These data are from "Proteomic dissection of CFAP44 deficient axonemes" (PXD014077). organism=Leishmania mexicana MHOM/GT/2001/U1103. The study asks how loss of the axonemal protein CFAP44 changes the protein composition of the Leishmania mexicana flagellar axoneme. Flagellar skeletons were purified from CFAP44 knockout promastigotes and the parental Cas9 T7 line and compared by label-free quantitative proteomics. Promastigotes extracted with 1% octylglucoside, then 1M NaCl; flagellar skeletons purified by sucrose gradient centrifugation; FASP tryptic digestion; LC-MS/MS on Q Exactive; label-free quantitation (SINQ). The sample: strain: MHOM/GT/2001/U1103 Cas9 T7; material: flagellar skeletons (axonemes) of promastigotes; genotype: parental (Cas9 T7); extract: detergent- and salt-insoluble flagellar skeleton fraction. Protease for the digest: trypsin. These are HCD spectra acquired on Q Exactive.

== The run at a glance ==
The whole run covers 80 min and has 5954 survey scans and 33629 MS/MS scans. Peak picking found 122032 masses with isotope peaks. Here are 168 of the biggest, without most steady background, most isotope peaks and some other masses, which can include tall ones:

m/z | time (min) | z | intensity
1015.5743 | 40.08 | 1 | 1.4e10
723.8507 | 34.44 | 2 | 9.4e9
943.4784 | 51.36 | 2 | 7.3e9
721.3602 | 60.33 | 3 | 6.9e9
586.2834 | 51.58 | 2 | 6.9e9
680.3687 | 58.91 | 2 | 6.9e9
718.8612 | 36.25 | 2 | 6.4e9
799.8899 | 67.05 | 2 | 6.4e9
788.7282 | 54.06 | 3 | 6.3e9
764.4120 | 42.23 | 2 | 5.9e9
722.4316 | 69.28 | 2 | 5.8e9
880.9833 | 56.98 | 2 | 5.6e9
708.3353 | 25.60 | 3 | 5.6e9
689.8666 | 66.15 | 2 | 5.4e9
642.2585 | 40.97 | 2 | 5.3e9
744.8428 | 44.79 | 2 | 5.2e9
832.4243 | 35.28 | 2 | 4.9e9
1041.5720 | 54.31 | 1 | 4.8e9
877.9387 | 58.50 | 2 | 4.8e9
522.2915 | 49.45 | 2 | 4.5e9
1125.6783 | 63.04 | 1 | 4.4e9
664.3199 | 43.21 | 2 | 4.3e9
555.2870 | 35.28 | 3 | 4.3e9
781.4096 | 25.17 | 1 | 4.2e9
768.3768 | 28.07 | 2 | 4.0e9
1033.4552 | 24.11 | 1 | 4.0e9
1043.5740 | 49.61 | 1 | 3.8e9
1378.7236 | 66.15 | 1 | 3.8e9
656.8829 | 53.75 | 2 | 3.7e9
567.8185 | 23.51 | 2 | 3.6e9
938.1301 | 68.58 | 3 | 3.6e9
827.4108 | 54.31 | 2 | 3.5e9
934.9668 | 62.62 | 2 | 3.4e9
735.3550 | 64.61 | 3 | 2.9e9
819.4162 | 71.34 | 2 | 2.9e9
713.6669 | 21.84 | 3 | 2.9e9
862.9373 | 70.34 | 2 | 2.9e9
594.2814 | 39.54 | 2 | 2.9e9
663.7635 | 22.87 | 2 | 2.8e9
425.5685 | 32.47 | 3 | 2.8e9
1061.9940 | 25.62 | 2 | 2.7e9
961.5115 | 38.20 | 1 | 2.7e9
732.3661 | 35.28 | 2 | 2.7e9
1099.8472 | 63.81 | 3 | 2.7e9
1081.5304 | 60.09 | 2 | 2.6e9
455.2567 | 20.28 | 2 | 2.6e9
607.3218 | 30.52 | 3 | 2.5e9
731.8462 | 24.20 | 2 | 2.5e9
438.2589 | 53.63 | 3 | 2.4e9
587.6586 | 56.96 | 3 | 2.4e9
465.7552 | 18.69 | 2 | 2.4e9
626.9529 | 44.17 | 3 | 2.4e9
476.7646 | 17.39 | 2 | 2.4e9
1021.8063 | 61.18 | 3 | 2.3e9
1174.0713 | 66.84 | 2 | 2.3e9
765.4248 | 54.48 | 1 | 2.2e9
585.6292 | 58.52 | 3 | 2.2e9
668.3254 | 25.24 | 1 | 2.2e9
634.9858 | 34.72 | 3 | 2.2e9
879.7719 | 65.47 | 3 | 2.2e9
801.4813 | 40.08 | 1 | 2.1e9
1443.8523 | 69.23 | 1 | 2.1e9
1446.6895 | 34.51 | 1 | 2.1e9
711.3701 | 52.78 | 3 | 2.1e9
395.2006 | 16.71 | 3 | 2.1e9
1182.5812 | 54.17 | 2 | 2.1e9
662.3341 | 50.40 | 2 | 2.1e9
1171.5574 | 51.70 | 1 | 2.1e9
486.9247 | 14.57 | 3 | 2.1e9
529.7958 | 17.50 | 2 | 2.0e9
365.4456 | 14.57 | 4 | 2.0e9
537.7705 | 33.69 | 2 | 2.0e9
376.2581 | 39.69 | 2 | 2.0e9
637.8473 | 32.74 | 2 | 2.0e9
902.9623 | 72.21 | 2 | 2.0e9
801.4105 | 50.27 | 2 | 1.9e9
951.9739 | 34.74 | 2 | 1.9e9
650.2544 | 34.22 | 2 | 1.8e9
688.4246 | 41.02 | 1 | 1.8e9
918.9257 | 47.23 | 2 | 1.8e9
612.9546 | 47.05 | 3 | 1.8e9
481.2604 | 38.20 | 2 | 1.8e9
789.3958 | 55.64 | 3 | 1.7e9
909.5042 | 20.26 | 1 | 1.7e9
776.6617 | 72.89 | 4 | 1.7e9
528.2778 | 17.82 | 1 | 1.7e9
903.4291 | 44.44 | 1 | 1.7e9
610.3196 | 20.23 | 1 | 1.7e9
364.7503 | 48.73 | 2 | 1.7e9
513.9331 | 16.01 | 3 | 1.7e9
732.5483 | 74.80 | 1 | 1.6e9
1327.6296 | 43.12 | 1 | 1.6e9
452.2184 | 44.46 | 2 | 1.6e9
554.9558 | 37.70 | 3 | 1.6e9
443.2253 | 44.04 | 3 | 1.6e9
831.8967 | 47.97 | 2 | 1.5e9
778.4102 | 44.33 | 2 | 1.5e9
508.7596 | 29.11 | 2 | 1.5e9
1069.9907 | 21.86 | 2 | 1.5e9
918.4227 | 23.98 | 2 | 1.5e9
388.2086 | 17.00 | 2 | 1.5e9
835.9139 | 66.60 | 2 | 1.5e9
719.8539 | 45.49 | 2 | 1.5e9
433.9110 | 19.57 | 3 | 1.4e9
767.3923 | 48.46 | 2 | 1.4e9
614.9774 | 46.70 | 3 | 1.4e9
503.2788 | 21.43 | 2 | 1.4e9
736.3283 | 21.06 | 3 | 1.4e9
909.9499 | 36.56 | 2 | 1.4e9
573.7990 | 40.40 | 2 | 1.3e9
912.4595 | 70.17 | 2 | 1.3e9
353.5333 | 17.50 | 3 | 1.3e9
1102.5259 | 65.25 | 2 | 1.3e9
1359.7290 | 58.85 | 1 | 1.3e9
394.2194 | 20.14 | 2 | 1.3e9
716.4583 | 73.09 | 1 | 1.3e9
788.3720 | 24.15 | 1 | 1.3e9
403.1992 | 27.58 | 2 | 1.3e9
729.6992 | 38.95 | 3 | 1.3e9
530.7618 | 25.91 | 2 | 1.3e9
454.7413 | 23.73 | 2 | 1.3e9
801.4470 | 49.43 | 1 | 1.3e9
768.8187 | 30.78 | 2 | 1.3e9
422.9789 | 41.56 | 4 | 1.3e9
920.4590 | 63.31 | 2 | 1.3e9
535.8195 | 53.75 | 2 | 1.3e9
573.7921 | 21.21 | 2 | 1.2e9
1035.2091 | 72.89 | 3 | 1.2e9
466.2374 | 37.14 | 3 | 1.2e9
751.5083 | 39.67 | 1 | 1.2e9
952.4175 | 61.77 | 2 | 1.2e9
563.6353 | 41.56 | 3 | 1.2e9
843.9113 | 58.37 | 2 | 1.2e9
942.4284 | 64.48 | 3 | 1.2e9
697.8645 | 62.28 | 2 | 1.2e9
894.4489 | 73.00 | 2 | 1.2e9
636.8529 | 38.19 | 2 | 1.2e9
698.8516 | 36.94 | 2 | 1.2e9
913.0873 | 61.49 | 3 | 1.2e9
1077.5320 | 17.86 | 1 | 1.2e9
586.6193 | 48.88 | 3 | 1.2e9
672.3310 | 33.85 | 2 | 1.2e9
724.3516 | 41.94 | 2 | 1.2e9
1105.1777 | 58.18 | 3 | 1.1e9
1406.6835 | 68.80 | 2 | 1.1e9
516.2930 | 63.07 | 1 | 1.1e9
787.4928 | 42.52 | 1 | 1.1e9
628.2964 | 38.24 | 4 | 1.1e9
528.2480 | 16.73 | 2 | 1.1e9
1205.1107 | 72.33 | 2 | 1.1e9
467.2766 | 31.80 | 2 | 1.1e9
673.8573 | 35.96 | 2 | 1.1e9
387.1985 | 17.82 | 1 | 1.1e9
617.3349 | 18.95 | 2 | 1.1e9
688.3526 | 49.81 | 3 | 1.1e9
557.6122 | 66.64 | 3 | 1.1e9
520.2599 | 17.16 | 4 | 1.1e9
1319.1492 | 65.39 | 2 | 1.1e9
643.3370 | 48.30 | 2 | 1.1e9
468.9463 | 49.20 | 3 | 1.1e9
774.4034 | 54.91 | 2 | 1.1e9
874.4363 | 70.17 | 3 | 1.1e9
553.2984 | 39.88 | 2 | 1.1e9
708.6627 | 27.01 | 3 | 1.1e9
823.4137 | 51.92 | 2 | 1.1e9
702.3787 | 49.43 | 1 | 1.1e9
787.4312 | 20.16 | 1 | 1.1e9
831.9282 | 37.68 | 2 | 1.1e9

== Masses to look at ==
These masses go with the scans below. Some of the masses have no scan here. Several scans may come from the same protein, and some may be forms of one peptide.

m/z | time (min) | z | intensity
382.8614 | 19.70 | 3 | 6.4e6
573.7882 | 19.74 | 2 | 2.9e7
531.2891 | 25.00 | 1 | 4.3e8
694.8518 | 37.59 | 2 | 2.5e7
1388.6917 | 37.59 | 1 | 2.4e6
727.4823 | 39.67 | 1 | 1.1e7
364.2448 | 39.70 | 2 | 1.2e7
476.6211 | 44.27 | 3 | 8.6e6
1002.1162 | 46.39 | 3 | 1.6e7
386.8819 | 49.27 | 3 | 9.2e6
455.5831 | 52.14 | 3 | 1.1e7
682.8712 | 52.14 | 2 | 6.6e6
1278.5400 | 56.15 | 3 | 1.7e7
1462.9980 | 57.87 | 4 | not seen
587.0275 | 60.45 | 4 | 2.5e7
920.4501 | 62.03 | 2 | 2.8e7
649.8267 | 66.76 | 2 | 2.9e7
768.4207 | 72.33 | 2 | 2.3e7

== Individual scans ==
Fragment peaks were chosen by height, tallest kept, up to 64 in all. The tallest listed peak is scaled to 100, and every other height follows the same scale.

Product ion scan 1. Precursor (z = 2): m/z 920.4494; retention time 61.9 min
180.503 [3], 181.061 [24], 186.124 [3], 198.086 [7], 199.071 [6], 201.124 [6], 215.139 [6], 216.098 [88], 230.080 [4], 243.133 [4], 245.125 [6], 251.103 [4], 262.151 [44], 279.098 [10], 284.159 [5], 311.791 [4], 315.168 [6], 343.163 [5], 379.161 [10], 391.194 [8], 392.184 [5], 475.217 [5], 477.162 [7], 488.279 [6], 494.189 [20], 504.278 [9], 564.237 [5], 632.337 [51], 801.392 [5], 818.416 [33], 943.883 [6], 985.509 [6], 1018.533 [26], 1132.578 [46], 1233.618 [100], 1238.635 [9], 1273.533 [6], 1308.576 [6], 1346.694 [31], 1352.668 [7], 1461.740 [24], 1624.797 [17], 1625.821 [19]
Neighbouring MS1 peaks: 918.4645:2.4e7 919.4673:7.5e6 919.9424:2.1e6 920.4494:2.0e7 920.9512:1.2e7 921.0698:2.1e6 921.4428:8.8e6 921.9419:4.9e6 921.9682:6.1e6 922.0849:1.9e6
Peptide matches:
1. SQYDITNVTWGALESR (very high)
Protein: TAX-1 (LMXM_34_4390, E9B6W9)
What each peak is:
mz,ion
262.151,y2
391.194,y3
504.278,y4
632.337,y6
818.416,y7
1018.533,y9
1132.578,y10
1233.618,y11
1461.740,y13
1624.797,y14
216.098,b2
379.161,b3
494.189,b4
245.125,y2-NH3
801.392,y7-NH3
198.086,b2-H2O
199.071,b2-NH3
477.162,b4-NH3
201.124,internal-VT
215.139,internal-IT
243.133,internal-LE
251.103,internal-YD-CO
279.098,internal-YD
315.168,internal-TNV
392.184,internal-YDI

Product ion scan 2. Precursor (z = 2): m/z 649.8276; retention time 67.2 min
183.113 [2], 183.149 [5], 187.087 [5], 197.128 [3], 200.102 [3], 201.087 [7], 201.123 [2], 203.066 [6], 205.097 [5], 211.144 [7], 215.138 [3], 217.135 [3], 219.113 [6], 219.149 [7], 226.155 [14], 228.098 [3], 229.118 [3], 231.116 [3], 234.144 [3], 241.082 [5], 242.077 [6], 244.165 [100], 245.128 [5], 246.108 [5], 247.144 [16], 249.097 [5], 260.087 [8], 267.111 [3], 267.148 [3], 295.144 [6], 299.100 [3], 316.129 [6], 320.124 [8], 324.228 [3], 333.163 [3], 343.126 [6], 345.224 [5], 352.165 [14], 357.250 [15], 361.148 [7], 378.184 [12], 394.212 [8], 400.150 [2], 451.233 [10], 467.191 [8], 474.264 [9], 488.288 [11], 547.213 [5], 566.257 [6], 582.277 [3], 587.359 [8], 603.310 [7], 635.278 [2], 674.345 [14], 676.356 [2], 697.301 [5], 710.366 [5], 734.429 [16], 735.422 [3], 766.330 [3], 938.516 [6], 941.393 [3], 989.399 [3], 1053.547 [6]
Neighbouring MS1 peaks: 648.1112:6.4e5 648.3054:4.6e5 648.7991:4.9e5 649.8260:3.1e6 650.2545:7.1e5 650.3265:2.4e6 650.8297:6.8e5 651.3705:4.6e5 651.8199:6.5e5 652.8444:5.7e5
Peptide matches:
1. TGSDGFFVMLPK (very high)
Protein: Uncharacterized protein (LMXM_25_2090, E9AXU1)
What each peak is:
mz,ion
244.165,y2
357.250,y3
488.288,y4
587.359,y5
734.429,y6
938.516,y8
1053.547,y9
246.108,b3
226.155,y2-H2O
228.098,b3-H2O
343.126,b4-H2O
400.150,b5-H2O
547.213,b6-H2O
242.077,internal-GSD-H2O
260.087,internal-GSD
320.124,internal-DGF
352.165,internal-GFF
378.184,internal-FVM
394.212,internal-FFV
451.233,internal-GFFV
467.191,internal-DGFF

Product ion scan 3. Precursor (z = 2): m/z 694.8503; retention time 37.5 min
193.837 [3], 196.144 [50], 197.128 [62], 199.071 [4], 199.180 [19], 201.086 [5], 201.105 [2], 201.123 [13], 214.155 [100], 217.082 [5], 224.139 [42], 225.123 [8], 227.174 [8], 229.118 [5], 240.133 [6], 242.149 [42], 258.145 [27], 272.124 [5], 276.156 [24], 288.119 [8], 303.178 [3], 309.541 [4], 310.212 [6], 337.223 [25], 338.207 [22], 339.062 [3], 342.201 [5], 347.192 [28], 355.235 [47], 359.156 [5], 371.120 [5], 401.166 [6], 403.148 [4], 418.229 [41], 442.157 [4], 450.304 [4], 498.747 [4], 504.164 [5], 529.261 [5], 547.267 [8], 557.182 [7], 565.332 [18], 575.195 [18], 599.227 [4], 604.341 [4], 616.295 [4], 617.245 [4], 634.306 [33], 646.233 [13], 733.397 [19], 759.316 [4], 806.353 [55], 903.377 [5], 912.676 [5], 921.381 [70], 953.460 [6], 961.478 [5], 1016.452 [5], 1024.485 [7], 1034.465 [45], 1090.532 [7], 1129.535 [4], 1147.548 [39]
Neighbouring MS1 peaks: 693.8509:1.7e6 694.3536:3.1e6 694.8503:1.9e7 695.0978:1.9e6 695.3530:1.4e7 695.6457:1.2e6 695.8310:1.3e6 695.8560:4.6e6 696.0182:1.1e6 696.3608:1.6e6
Peptide matches:
1. QLLLDGDSEAAEK (very high)
Protein: TAX-1 (LMXM_34_4390, E9B6W9)
What each peak is:
mz,ion
276.156,y2
347.192,y3
418.229,y4
547.267,y5
634.306,y6
806.353,y8
921.381,y9
1034.465,y10
1147.548,y11
242.149,b2
355.235,b3
258.145,y2-H2O
529.261,y5-H2O
616.295,y6-H2O
903.377,y9-H2O
1016.452,y10-H2O
1129.535,y11-H2O
224.139,b2-H2O
225.123,b2-NH3
337.223,b3-H2O
338.207,b3-NH3
450.304,b4-H2O
565.332,b5-H2O
953.460,b9-H2O
1024.485,b10-H2O
214.155,a2
199.071,internal-SE-H2O
199.180,internal-LL-CO
201.086,internal-EA
201.123,internal-LD-CO
217.082,internal-SE
227.174,internal-LL
229.118,internal-LD
272.124,internal-EAA
288.119,internal-SEA
342.201,internal-LLD
359.156,internal-SEAA
401.166,internal-LDGD
403.148,internal-DSEA

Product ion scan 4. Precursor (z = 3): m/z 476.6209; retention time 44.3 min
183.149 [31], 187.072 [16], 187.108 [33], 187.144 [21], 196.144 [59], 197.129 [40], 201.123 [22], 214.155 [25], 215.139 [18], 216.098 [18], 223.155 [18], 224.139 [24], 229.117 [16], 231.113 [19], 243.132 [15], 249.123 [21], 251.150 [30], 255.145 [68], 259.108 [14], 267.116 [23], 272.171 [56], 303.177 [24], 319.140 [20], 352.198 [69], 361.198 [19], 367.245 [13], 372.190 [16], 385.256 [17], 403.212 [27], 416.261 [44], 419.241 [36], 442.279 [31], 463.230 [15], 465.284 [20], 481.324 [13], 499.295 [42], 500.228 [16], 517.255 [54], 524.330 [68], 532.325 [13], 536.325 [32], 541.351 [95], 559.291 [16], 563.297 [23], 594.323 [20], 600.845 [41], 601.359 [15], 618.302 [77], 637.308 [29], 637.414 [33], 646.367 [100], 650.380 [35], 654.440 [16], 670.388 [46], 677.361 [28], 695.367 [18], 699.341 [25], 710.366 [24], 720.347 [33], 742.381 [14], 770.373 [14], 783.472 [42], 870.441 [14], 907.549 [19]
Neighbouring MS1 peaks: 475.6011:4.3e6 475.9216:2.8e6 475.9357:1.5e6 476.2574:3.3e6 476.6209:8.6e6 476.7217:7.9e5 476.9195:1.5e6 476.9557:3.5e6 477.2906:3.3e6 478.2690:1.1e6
Peptide matches:
1. KVEFGNVLPLRR (high)
Protein: Uncharacterized protein (LMXM_11_1330, E9ANS0)
What each peak is:
mz,ion
541.351,y4
654.440,y5
536.325,y9(2+)
600.845,y10(2+)
650.380,y11(2+)
524.330,y4-NH3
637.414,y5-NH3
907.549,y8-NH3

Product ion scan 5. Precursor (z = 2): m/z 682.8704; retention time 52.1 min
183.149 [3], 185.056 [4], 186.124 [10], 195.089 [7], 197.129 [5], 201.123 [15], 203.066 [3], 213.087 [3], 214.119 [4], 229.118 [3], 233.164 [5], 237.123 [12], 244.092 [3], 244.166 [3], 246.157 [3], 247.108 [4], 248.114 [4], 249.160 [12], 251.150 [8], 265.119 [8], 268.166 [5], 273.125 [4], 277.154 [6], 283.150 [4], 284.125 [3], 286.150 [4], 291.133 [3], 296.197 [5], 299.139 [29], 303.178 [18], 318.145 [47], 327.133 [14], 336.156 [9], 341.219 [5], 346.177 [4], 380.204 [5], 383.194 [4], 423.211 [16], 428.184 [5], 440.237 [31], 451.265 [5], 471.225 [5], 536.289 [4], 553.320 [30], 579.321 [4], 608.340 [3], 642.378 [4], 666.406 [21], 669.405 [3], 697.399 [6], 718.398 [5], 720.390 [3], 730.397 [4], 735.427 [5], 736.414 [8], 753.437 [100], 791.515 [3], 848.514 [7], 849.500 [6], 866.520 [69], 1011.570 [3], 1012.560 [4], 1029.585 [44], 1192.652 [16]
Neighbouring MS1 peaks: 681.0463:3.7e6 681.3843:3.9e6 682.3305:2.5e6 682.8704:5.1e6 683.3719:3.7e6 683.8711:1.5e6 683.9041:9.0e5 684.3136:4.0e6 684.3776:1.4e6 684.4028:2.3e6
Peptide matches:
1. ATYYLSLLHGAR (very high)
Protein: TAX-1 (LMXM_34_4390, E9B6W9)
What each peak is:
mz,ion
246.157,y2
303.178,y3
440.237,y4
553.320,y5
666.406,y6
753.437,y7
866.520,y8
1029.585,y9
1192.652,y10
336.156,b3
286.150,y3-NH3
423.211,y4-NH3
536.289,y5-NH3
735.427,y7-H2O
736.414,y7-NH3
848.514,y8-H2O
849.500,y8-NH3
1011.570,y9-H2O
1012.560,y9-NH3
318.145,b3-H2O
195.089,internal-HG
201.123,internal-LS
237.123,internal-TY-CO
247.108,internal-TY-H2O
249.160,internal-YL-CO
251.150,internal-LH
265.119,internal-TY
277.154,internal-YL
299.139,internal-YY-CO
327.133,internal-YY
428.184,internal-TYY
451.265,internal-SLLH

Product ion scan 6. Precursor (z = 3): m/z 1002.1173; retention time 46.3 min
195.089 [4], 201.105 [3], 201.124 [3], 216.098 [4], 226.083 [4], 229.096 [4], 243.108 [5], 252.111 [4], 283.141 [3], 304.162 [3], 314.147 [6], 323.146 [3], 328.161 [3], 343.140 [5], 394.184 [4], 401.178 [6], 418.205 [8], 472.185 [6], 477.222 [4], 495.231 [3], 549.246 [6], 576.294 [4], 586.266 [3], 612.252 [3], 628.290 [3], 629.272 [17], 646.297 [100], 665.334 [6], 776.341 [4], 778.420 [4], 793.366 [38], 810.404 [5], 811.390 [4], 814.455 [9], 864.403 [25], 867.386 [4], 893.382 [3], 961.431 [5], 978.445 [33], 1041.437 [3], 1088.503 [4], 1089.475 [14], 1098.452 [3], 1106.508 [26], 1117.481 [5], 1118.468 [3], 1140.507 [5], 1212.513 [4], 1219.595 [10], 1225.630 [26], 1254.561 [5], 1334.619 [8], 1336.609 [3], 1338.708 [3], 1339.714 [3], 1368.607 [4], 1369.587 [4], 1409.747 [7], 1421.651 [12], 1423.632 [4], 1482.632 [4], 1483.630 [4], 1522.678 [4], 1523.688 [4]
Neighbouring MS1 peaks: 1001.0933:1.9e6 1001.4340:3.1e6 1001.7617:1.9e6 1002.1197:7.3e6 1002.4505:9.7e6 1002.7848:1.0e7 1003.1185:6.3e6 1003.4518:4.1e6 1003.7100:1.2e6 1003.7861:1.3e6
Peptide matches:
1. VGNGPTFHTGGDNNNTSDIQNAFPMNER (very high)
Protein: Uncharacterized protein (LMXM_25_2090, E9AXU1)
What each peak is:
mz,ion
304.162,y2
418.205,y3
549.246,y4
646.297,y5
793.366,y6
864.403,y7
978.445,y8
1106.508,y9
1219.595,y10
1334.619,y11
1421.651,y12
328.161,b4
1140.507,b12
1254.561,b13
1368.607,b14
1482.632,b15
893.382,b18(2+)
401.178,y3-NH3
628.290,y5-H2O
629.272,y5-NH3
776.341,y6-NH3
961.431,y8-NH3
1088.503,y9-H2O
1089.475,y9-NH3
867.386,y15-NH3(2+)
216.098,internal-NT
243.108,internal-QN
314.147,internal-QNA
472.185,internal-PMNE
1483.630,b15 13C

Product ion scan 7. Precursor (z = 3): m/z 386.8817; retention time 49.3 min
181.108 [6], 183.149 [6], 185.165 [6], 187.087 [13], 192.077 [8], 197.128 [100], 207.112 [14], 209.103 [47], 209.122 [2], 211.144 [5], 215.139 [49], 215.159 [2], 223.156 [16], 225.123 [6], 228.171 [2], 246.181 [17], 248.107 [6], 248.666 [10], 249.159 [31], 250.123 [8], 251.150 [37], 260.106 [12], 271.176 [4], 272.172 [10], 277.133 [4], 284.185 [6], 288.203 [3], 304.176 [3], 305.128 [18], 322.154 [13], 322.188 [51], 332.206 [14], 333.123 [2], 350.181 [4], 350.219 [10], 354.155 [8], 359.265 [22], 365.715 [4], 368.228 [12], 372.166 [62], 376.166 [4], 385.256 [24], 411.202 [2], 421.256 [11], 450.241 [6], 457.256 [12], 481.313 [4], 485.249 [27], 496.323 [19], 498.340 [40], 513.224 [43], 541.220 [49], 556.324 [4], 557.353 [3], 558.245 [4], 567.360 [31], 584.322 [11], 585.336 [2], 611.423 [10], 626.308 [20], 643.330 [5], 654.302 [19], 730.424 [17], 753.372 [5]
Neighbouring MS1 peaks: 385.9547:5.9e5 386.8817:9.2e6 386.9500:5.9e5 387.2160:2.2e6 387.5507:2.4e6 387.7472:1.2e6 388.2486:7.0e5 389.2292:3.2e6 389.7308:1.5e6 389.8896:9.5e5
Peptide matches:
1. EIWYAHLVK (very high)
Protein: TAX-1 (LMXM_34_4390, E9B6W9)
What each peak is:
mz,ion
246.181,y2
359.265,y3
496.323,y4
248.666,y4(2+)
567.360,y5
284.185,y5(2+)
730.424,y6
365.715,y6(2+)
228.171,y2-H2O
450.241,y7-NH3(2+)
225.123,b2-H2O
411.202,b3-H2O
215.139,a2

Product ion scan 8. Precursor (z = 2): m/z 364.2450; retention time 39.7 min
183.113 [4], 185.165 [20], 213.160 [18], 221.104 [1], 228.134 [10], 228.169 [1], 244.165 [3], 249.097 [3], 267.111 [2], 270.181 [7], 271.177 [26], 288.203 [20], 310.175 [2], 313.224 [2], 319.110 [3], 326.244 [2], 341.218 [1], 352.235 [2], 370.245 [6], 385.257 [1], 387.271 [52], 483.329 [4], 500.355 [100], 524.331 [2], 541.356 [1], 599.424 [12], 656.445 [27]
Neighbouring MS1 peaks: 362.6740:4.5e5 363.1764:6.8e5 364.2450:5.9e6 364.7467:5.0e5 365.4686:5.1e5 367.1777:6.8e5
Peptide matches:
1. AGVLVLR (very high)
Protein: TAX-1 (LMXM_34_4390, E9B6W9)
What each peak is:
mz,ion
288.203,y2
387.271,y3
500.355,y4
599.424,y5
656.445,y6
228.134,b3
341.218,b4
271.177,y2-NH3
370.245,y3-NH3
483.329,y4-NH3
313.224,a4
185.165,internal-VL-CO
213.160,internal-VL
270.181,internal-GVL
326.244,internal-LVL

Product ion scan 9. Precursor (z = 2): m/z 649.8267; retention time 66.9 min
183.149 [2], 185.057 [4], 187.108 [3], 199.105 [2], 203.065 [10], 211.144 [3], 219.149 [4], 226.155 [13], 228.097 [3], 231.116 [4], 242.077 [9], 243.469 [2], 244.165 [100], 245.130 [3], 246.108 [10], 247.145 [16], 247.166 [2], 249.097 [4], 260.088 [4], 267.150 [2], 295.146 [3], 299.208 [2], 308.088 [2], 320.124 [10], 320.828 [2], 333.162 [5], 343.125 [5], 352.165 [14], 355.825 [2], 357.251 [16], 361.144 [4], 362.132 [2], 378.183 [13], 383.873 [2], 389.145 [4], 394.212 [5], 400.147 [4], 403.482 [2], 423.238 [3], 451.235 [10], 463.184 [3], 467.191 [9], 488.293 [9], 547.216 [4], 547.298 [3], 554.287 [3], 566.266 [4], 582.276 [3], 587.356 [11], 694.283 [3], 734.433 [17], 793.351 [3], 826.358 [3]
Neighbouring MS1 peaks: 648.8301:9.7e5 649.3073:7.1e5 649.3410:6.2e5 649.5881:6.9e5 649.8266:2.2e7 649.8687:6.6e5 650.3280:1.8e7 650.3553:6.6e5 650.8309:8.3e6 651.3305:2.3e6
Same precursor as scan 2 and at about the same time. Shared peaks include that scan's b3, y2, y3, y4, y5 and y6.
Peptide matches:
1. TGSDGFFVMLPK (very high)
Protein: Uncharacterized protein (LMXM_25_2090, E9AXU1)
What each peak is:
mz,ion
244.165,y2
357.251,y3
488.293,y4
587.356,y5
734.433,y6
246.108,b3
226.155,y2-H2O
228.097,b3-H2O
343.125,b4-H2O
400.147,b5-H2O
547.216,b6-H2O
694.283,b7-H2O
793.351,b8-H2O
183.149,internal-LP-CO
185.057,internal-SD-H2O
203.065,internal-SD
211.144,internal-LP
219.149,internal-FV-CO
231.116,internal-VM
242.077,internal-GSD-H2O
247.145,internal-FV
260.088,internal-GSD
267.150,internal-FF-CO
295.146,internal-FF
320.124,internal-DGF
352.165,internal-GFF
378.183,internal-FVM
394.212,internal-FFV
451.235,internal-GFFV
467.191,internal-DGFF

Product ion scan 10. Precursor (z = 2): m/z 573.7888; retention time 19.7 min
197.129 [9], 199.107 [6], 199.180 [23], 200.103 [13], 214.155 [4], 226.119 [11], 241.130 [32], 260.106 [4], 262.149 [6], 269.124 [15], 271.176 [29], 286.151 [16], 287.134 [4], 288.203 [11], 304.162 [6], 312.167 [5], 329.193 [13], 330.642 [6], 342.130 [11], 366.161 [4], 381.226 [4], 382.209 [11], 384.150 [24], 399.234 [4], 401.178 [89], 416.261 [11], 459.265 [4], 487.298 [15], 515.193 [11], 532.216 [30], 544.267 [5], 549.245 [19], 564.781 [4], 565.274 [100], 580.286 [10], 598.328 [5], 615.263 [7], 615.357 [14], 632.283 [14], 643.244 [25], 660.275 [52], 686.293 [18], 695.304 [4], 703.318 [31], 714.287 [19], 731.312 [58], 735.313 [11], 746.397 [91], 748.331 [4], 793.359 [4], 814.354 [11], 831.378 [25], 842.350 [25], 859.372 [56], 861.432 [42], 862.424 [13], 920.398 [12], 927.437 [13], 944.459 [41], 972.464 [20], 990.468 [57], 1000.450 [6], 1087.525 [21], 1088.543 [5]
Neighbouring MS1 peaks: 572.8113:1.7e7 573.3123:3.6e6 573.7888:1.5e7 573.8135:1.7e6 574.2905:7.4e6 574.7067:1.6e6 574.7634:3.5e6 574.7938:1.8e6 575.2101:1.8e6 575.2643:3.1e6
Peptide matches:
1. REDMQAQLR (very high)
Protein: TAX-1 (LMXM_34_4390, E9B6W9)
What each peak is:
mz,ion
288.203,y2
416.261,y3
487.298,y4
615.357,y5
746.397,y6
861.432,y7
990.468,y8
286.151,b2
401.178,b3
532.216,b4
660.275,b5
330.642,b5(2+)
731.312,b6
366.161,b6(2+)
859.372,b7
972.464,b8
271.176,y2-NH3
399.234,y3-NH3
598.328,y5-NH3
269.124,b2-NH3
384.150,b3-NH3
515.193,b4-NH3
643.244,b5-NH3
714.287,b6-NH3
842.350,b7-NH3
632.283,a5
703.318,a6
831.378,a7
944.459,a8
564.781,prec-H2O(2+)
565.274,prec-NH3(2+)
200.103,internal-QA
260.106,internal-MQ

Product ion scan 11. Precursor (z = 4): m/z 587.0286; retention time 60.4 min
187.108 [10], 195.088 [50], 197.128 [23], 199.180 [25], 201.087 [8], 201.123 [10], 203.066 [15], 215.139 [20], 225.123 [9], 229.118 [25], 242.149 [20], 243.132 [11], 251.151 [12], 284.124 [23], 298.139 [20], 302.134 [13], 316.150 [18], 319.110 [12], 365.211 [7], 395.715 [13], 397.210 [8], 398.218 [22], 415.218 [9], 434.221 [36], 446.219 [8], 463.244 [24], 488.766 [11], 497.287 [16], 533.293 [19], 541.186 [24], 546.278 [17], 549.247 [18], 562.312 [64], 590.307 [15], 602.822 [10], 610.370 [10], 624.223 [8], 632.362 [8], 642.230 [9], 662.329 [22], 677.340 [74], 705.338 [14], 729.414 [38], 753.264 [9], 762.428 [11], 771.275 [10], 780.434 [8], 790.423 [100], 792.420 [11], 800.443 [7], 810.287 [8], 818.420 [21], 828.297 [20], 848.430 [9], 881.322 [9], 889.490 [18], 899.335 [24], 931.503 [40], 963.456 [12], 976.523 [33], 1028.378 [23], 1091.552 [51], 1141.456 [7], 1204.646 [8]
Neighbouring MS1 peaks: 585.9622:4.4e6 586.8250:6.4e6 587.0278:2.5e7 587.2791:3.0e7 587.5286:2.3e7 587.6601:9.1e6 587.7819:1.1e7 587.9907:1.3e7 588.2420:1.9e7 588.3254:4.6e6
Peptide matches: unidentified
Part of the spectrum fits: IHFVLTSYAPVVSAEK, 3+, precursor 587.66. Ions: b2 251.151, b3 398.218, b4 497.287, y5 533.293, b5 610.370, y6 632.362, y7 729.414

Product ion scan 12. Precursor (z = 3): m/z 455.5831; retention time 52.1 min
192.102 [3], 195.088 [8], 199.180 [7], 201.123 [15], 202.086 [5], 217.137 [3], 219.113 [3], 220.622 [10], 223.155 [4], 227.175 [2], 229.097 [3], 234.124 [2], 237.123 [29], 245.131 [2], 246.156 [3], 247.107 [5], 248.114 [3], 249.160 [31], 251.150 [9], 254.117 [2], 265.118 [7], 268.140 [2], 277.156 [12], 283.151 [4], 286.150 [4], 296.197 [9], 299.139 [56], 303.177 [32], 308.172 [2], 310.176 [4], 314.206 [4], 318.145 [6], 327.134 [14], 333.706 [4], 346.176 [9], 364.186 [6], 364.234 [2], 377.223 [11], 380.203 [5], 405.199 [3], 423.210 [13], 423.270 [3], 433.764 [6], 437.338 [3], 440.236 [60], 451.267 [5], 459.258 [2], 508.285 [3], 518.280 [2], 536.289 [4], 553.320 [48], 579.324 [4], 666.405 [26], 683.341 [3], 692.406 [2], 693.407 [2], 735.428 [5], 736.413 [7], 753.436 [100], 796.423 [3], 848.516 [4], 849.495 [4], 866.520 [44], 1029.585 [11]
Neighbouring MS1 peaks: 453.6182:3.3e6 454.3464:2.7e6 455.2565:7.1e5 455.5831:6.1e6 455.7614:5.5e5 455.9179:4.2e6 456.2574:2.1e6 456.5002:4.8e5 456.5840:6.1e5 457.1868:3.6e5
The same neutral mass as scan 5, in a different charge state and at about the same time. The peaks in common include that scan's y2, y3, y4, y5, y6, y7, y8 and y9.
Peptide matches:
1. ATYYLSLLHGAR (very high)
Protein: TAX-1 (LMXM_34_4390, E9B6W9)
What each peak is:
mz,ion
246.156,y2
303.177,y3
440.236,y4
220.622,y4(2+)
553.320,y5
666.405,y6
333.706,y6(2+)
753.436,y7
377.223,y7(2+)
866.520,y8
433.764,y8(2+)
1029.585,y9
286.150,y3-NH3
423.210,y4-NH3
536.289,y5-NH3
735.428,y7-H2O
736.413,y7-NH3
848.516,y8-H2O
849.495,y8-NH3
318.145,b3-H2O
195.088,internal-HG
199.180,internal-LL-CO
201.123,internal-LS
223.155,internal-LH-CO
227.175,internal-LL
237.123,internal-TY-CO
247.107,internal-TY-H2O
249.160,internal-YL-CO
251.150,internal-LH
265.118,internal-TY
277.156,internal-YL
296.197,internal-LSL-H2O
299.139,internal-YY-CO
308.172,internal-LHG
314.206,internal-LSL
327.134,internal-YY
346.176,internal-YLS-H2O
364.186,internal-YLS
364.234,internal-LLH
451.267,internal-SLLH

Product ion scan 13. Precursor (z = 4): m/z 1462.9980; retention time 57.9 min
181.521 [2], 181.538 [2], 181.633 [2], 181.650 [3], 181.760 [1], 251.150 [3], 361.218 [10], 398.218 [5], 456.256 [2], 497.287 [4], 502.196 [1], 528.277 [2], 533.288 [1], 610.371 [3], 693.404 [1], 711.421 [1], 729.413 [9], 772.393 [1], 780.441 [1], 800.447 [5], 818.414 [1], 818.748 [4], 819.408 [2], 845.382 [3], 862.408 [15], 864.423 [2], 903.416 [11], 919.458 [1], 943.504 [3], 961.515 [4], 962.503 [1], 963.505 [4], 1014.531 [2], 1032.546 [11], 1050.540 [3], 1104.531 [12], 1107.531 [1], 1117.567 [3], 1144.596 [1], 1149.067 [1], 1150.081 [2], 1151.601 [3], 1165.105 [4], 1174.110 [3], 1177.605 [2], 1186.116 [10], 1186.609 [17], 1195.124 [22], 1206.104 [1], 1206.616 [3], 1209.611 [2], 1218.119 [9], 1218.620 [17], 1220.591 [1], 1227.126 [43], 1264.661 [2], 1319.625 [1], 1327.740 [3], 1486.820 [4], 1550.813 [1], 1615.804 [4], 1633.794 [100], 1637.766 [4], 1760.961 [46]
Peptide matches: none found

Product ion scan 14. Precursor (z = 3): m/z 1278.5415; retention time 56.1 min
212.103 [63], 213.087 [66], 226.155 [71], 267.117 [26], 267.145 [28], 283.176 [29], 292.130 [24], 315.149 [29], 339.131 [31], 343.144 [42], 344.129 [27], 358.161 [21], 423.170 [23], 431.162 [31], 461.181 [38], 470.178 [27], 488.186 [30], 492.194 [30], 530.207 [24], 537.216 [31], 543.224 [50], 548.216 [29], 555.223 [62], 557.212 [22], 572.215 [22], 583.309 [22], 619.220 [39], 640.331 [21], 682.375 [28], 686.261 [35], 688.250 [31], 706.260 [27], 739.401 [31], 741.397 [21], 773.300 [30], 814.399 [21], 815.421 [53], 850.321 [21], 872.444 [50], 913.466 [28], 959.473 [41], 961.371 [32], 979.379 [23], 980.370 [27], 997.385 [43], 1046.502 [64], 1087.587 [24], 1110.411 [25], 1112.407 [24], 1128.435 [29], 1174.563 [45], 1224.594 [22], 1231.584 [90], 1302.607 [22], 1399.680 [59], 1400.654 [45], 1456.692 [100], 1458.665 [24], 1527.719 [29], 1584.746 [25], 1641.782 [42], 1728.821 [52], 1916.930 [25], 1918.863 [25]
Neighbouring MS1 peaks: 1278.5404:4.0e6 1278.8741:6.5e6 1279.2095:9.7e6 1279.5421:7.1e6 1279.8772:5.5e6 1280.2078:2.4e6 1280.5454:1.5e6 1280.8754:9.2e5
Peptide matches: unknown

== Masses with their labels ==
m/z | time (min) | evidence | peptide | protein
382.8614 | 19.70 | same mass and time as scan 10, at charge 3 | REDMQAQLR | TAX-1 (E9B6W9)
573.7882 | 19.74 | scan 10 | REDMQAQLR | TAX-1 (E9B6W9)
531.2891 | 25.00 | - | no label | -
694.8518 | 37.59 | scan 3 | QLLLDGDSEAAEK | TAX-1 (E9B6W9)
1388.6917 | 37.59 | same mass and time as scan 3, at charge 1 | QLLLDGDSEAAEK | TAX-1 (E9B6W9)
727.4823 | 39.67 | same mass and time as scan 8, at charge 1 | AGVLVLR | TAX-1 (E9B6W9)
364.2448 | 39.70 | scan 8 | AGVLVLR | TAX-1 (E9B6W9)
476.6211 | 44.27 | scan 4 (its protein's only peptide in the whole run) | KVEFGNVLPLRR | Uncharacterized protein (E9ANS0) (rests on one peptide)
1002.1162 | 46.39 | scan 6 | VGNGPTFHTGGDNNNTSDIQNAFPMNER | Uncharacterized protein (E9AXU1)
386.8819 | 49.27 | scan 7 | EIWYAHLVK | TAX-1 (E9B6W9)
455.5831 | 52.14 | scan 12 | ATYYLSLLHGAR | TAX-1 (E9B6W9)
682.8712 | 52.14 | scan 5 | ATYYLSLLHGAR | TAX-1 (E9B6W9)
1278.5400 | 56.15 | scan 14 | no label | -
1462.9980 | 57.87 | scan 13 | no label | -
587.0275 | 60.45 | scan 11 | no label | -
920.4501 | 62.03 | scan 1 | SQYDITNVTWGALESR | TAX-1 (E9B6W9)
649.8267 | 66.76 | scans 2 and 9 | TGSDGFFVMLPK | Uncharacterized protein (E9AXU1)
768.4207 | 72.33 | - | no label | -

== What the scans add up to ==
- Scans 1, 3, 5, 7, 8, 10 and 12: 6 peptides of TAX-1 (LMXM_34_4390, E9B6W9). These scans cover residues 40-55, 100-119, 202-213, 246-254 and 263-271 of its 412 residues.
- Scans 2, 6 and 9: 2 peptides of Uncharacterized protein (LMXM_25_2090, E9AXU1). These scans cover residues 18-45 and 139-150 of its 156 residues.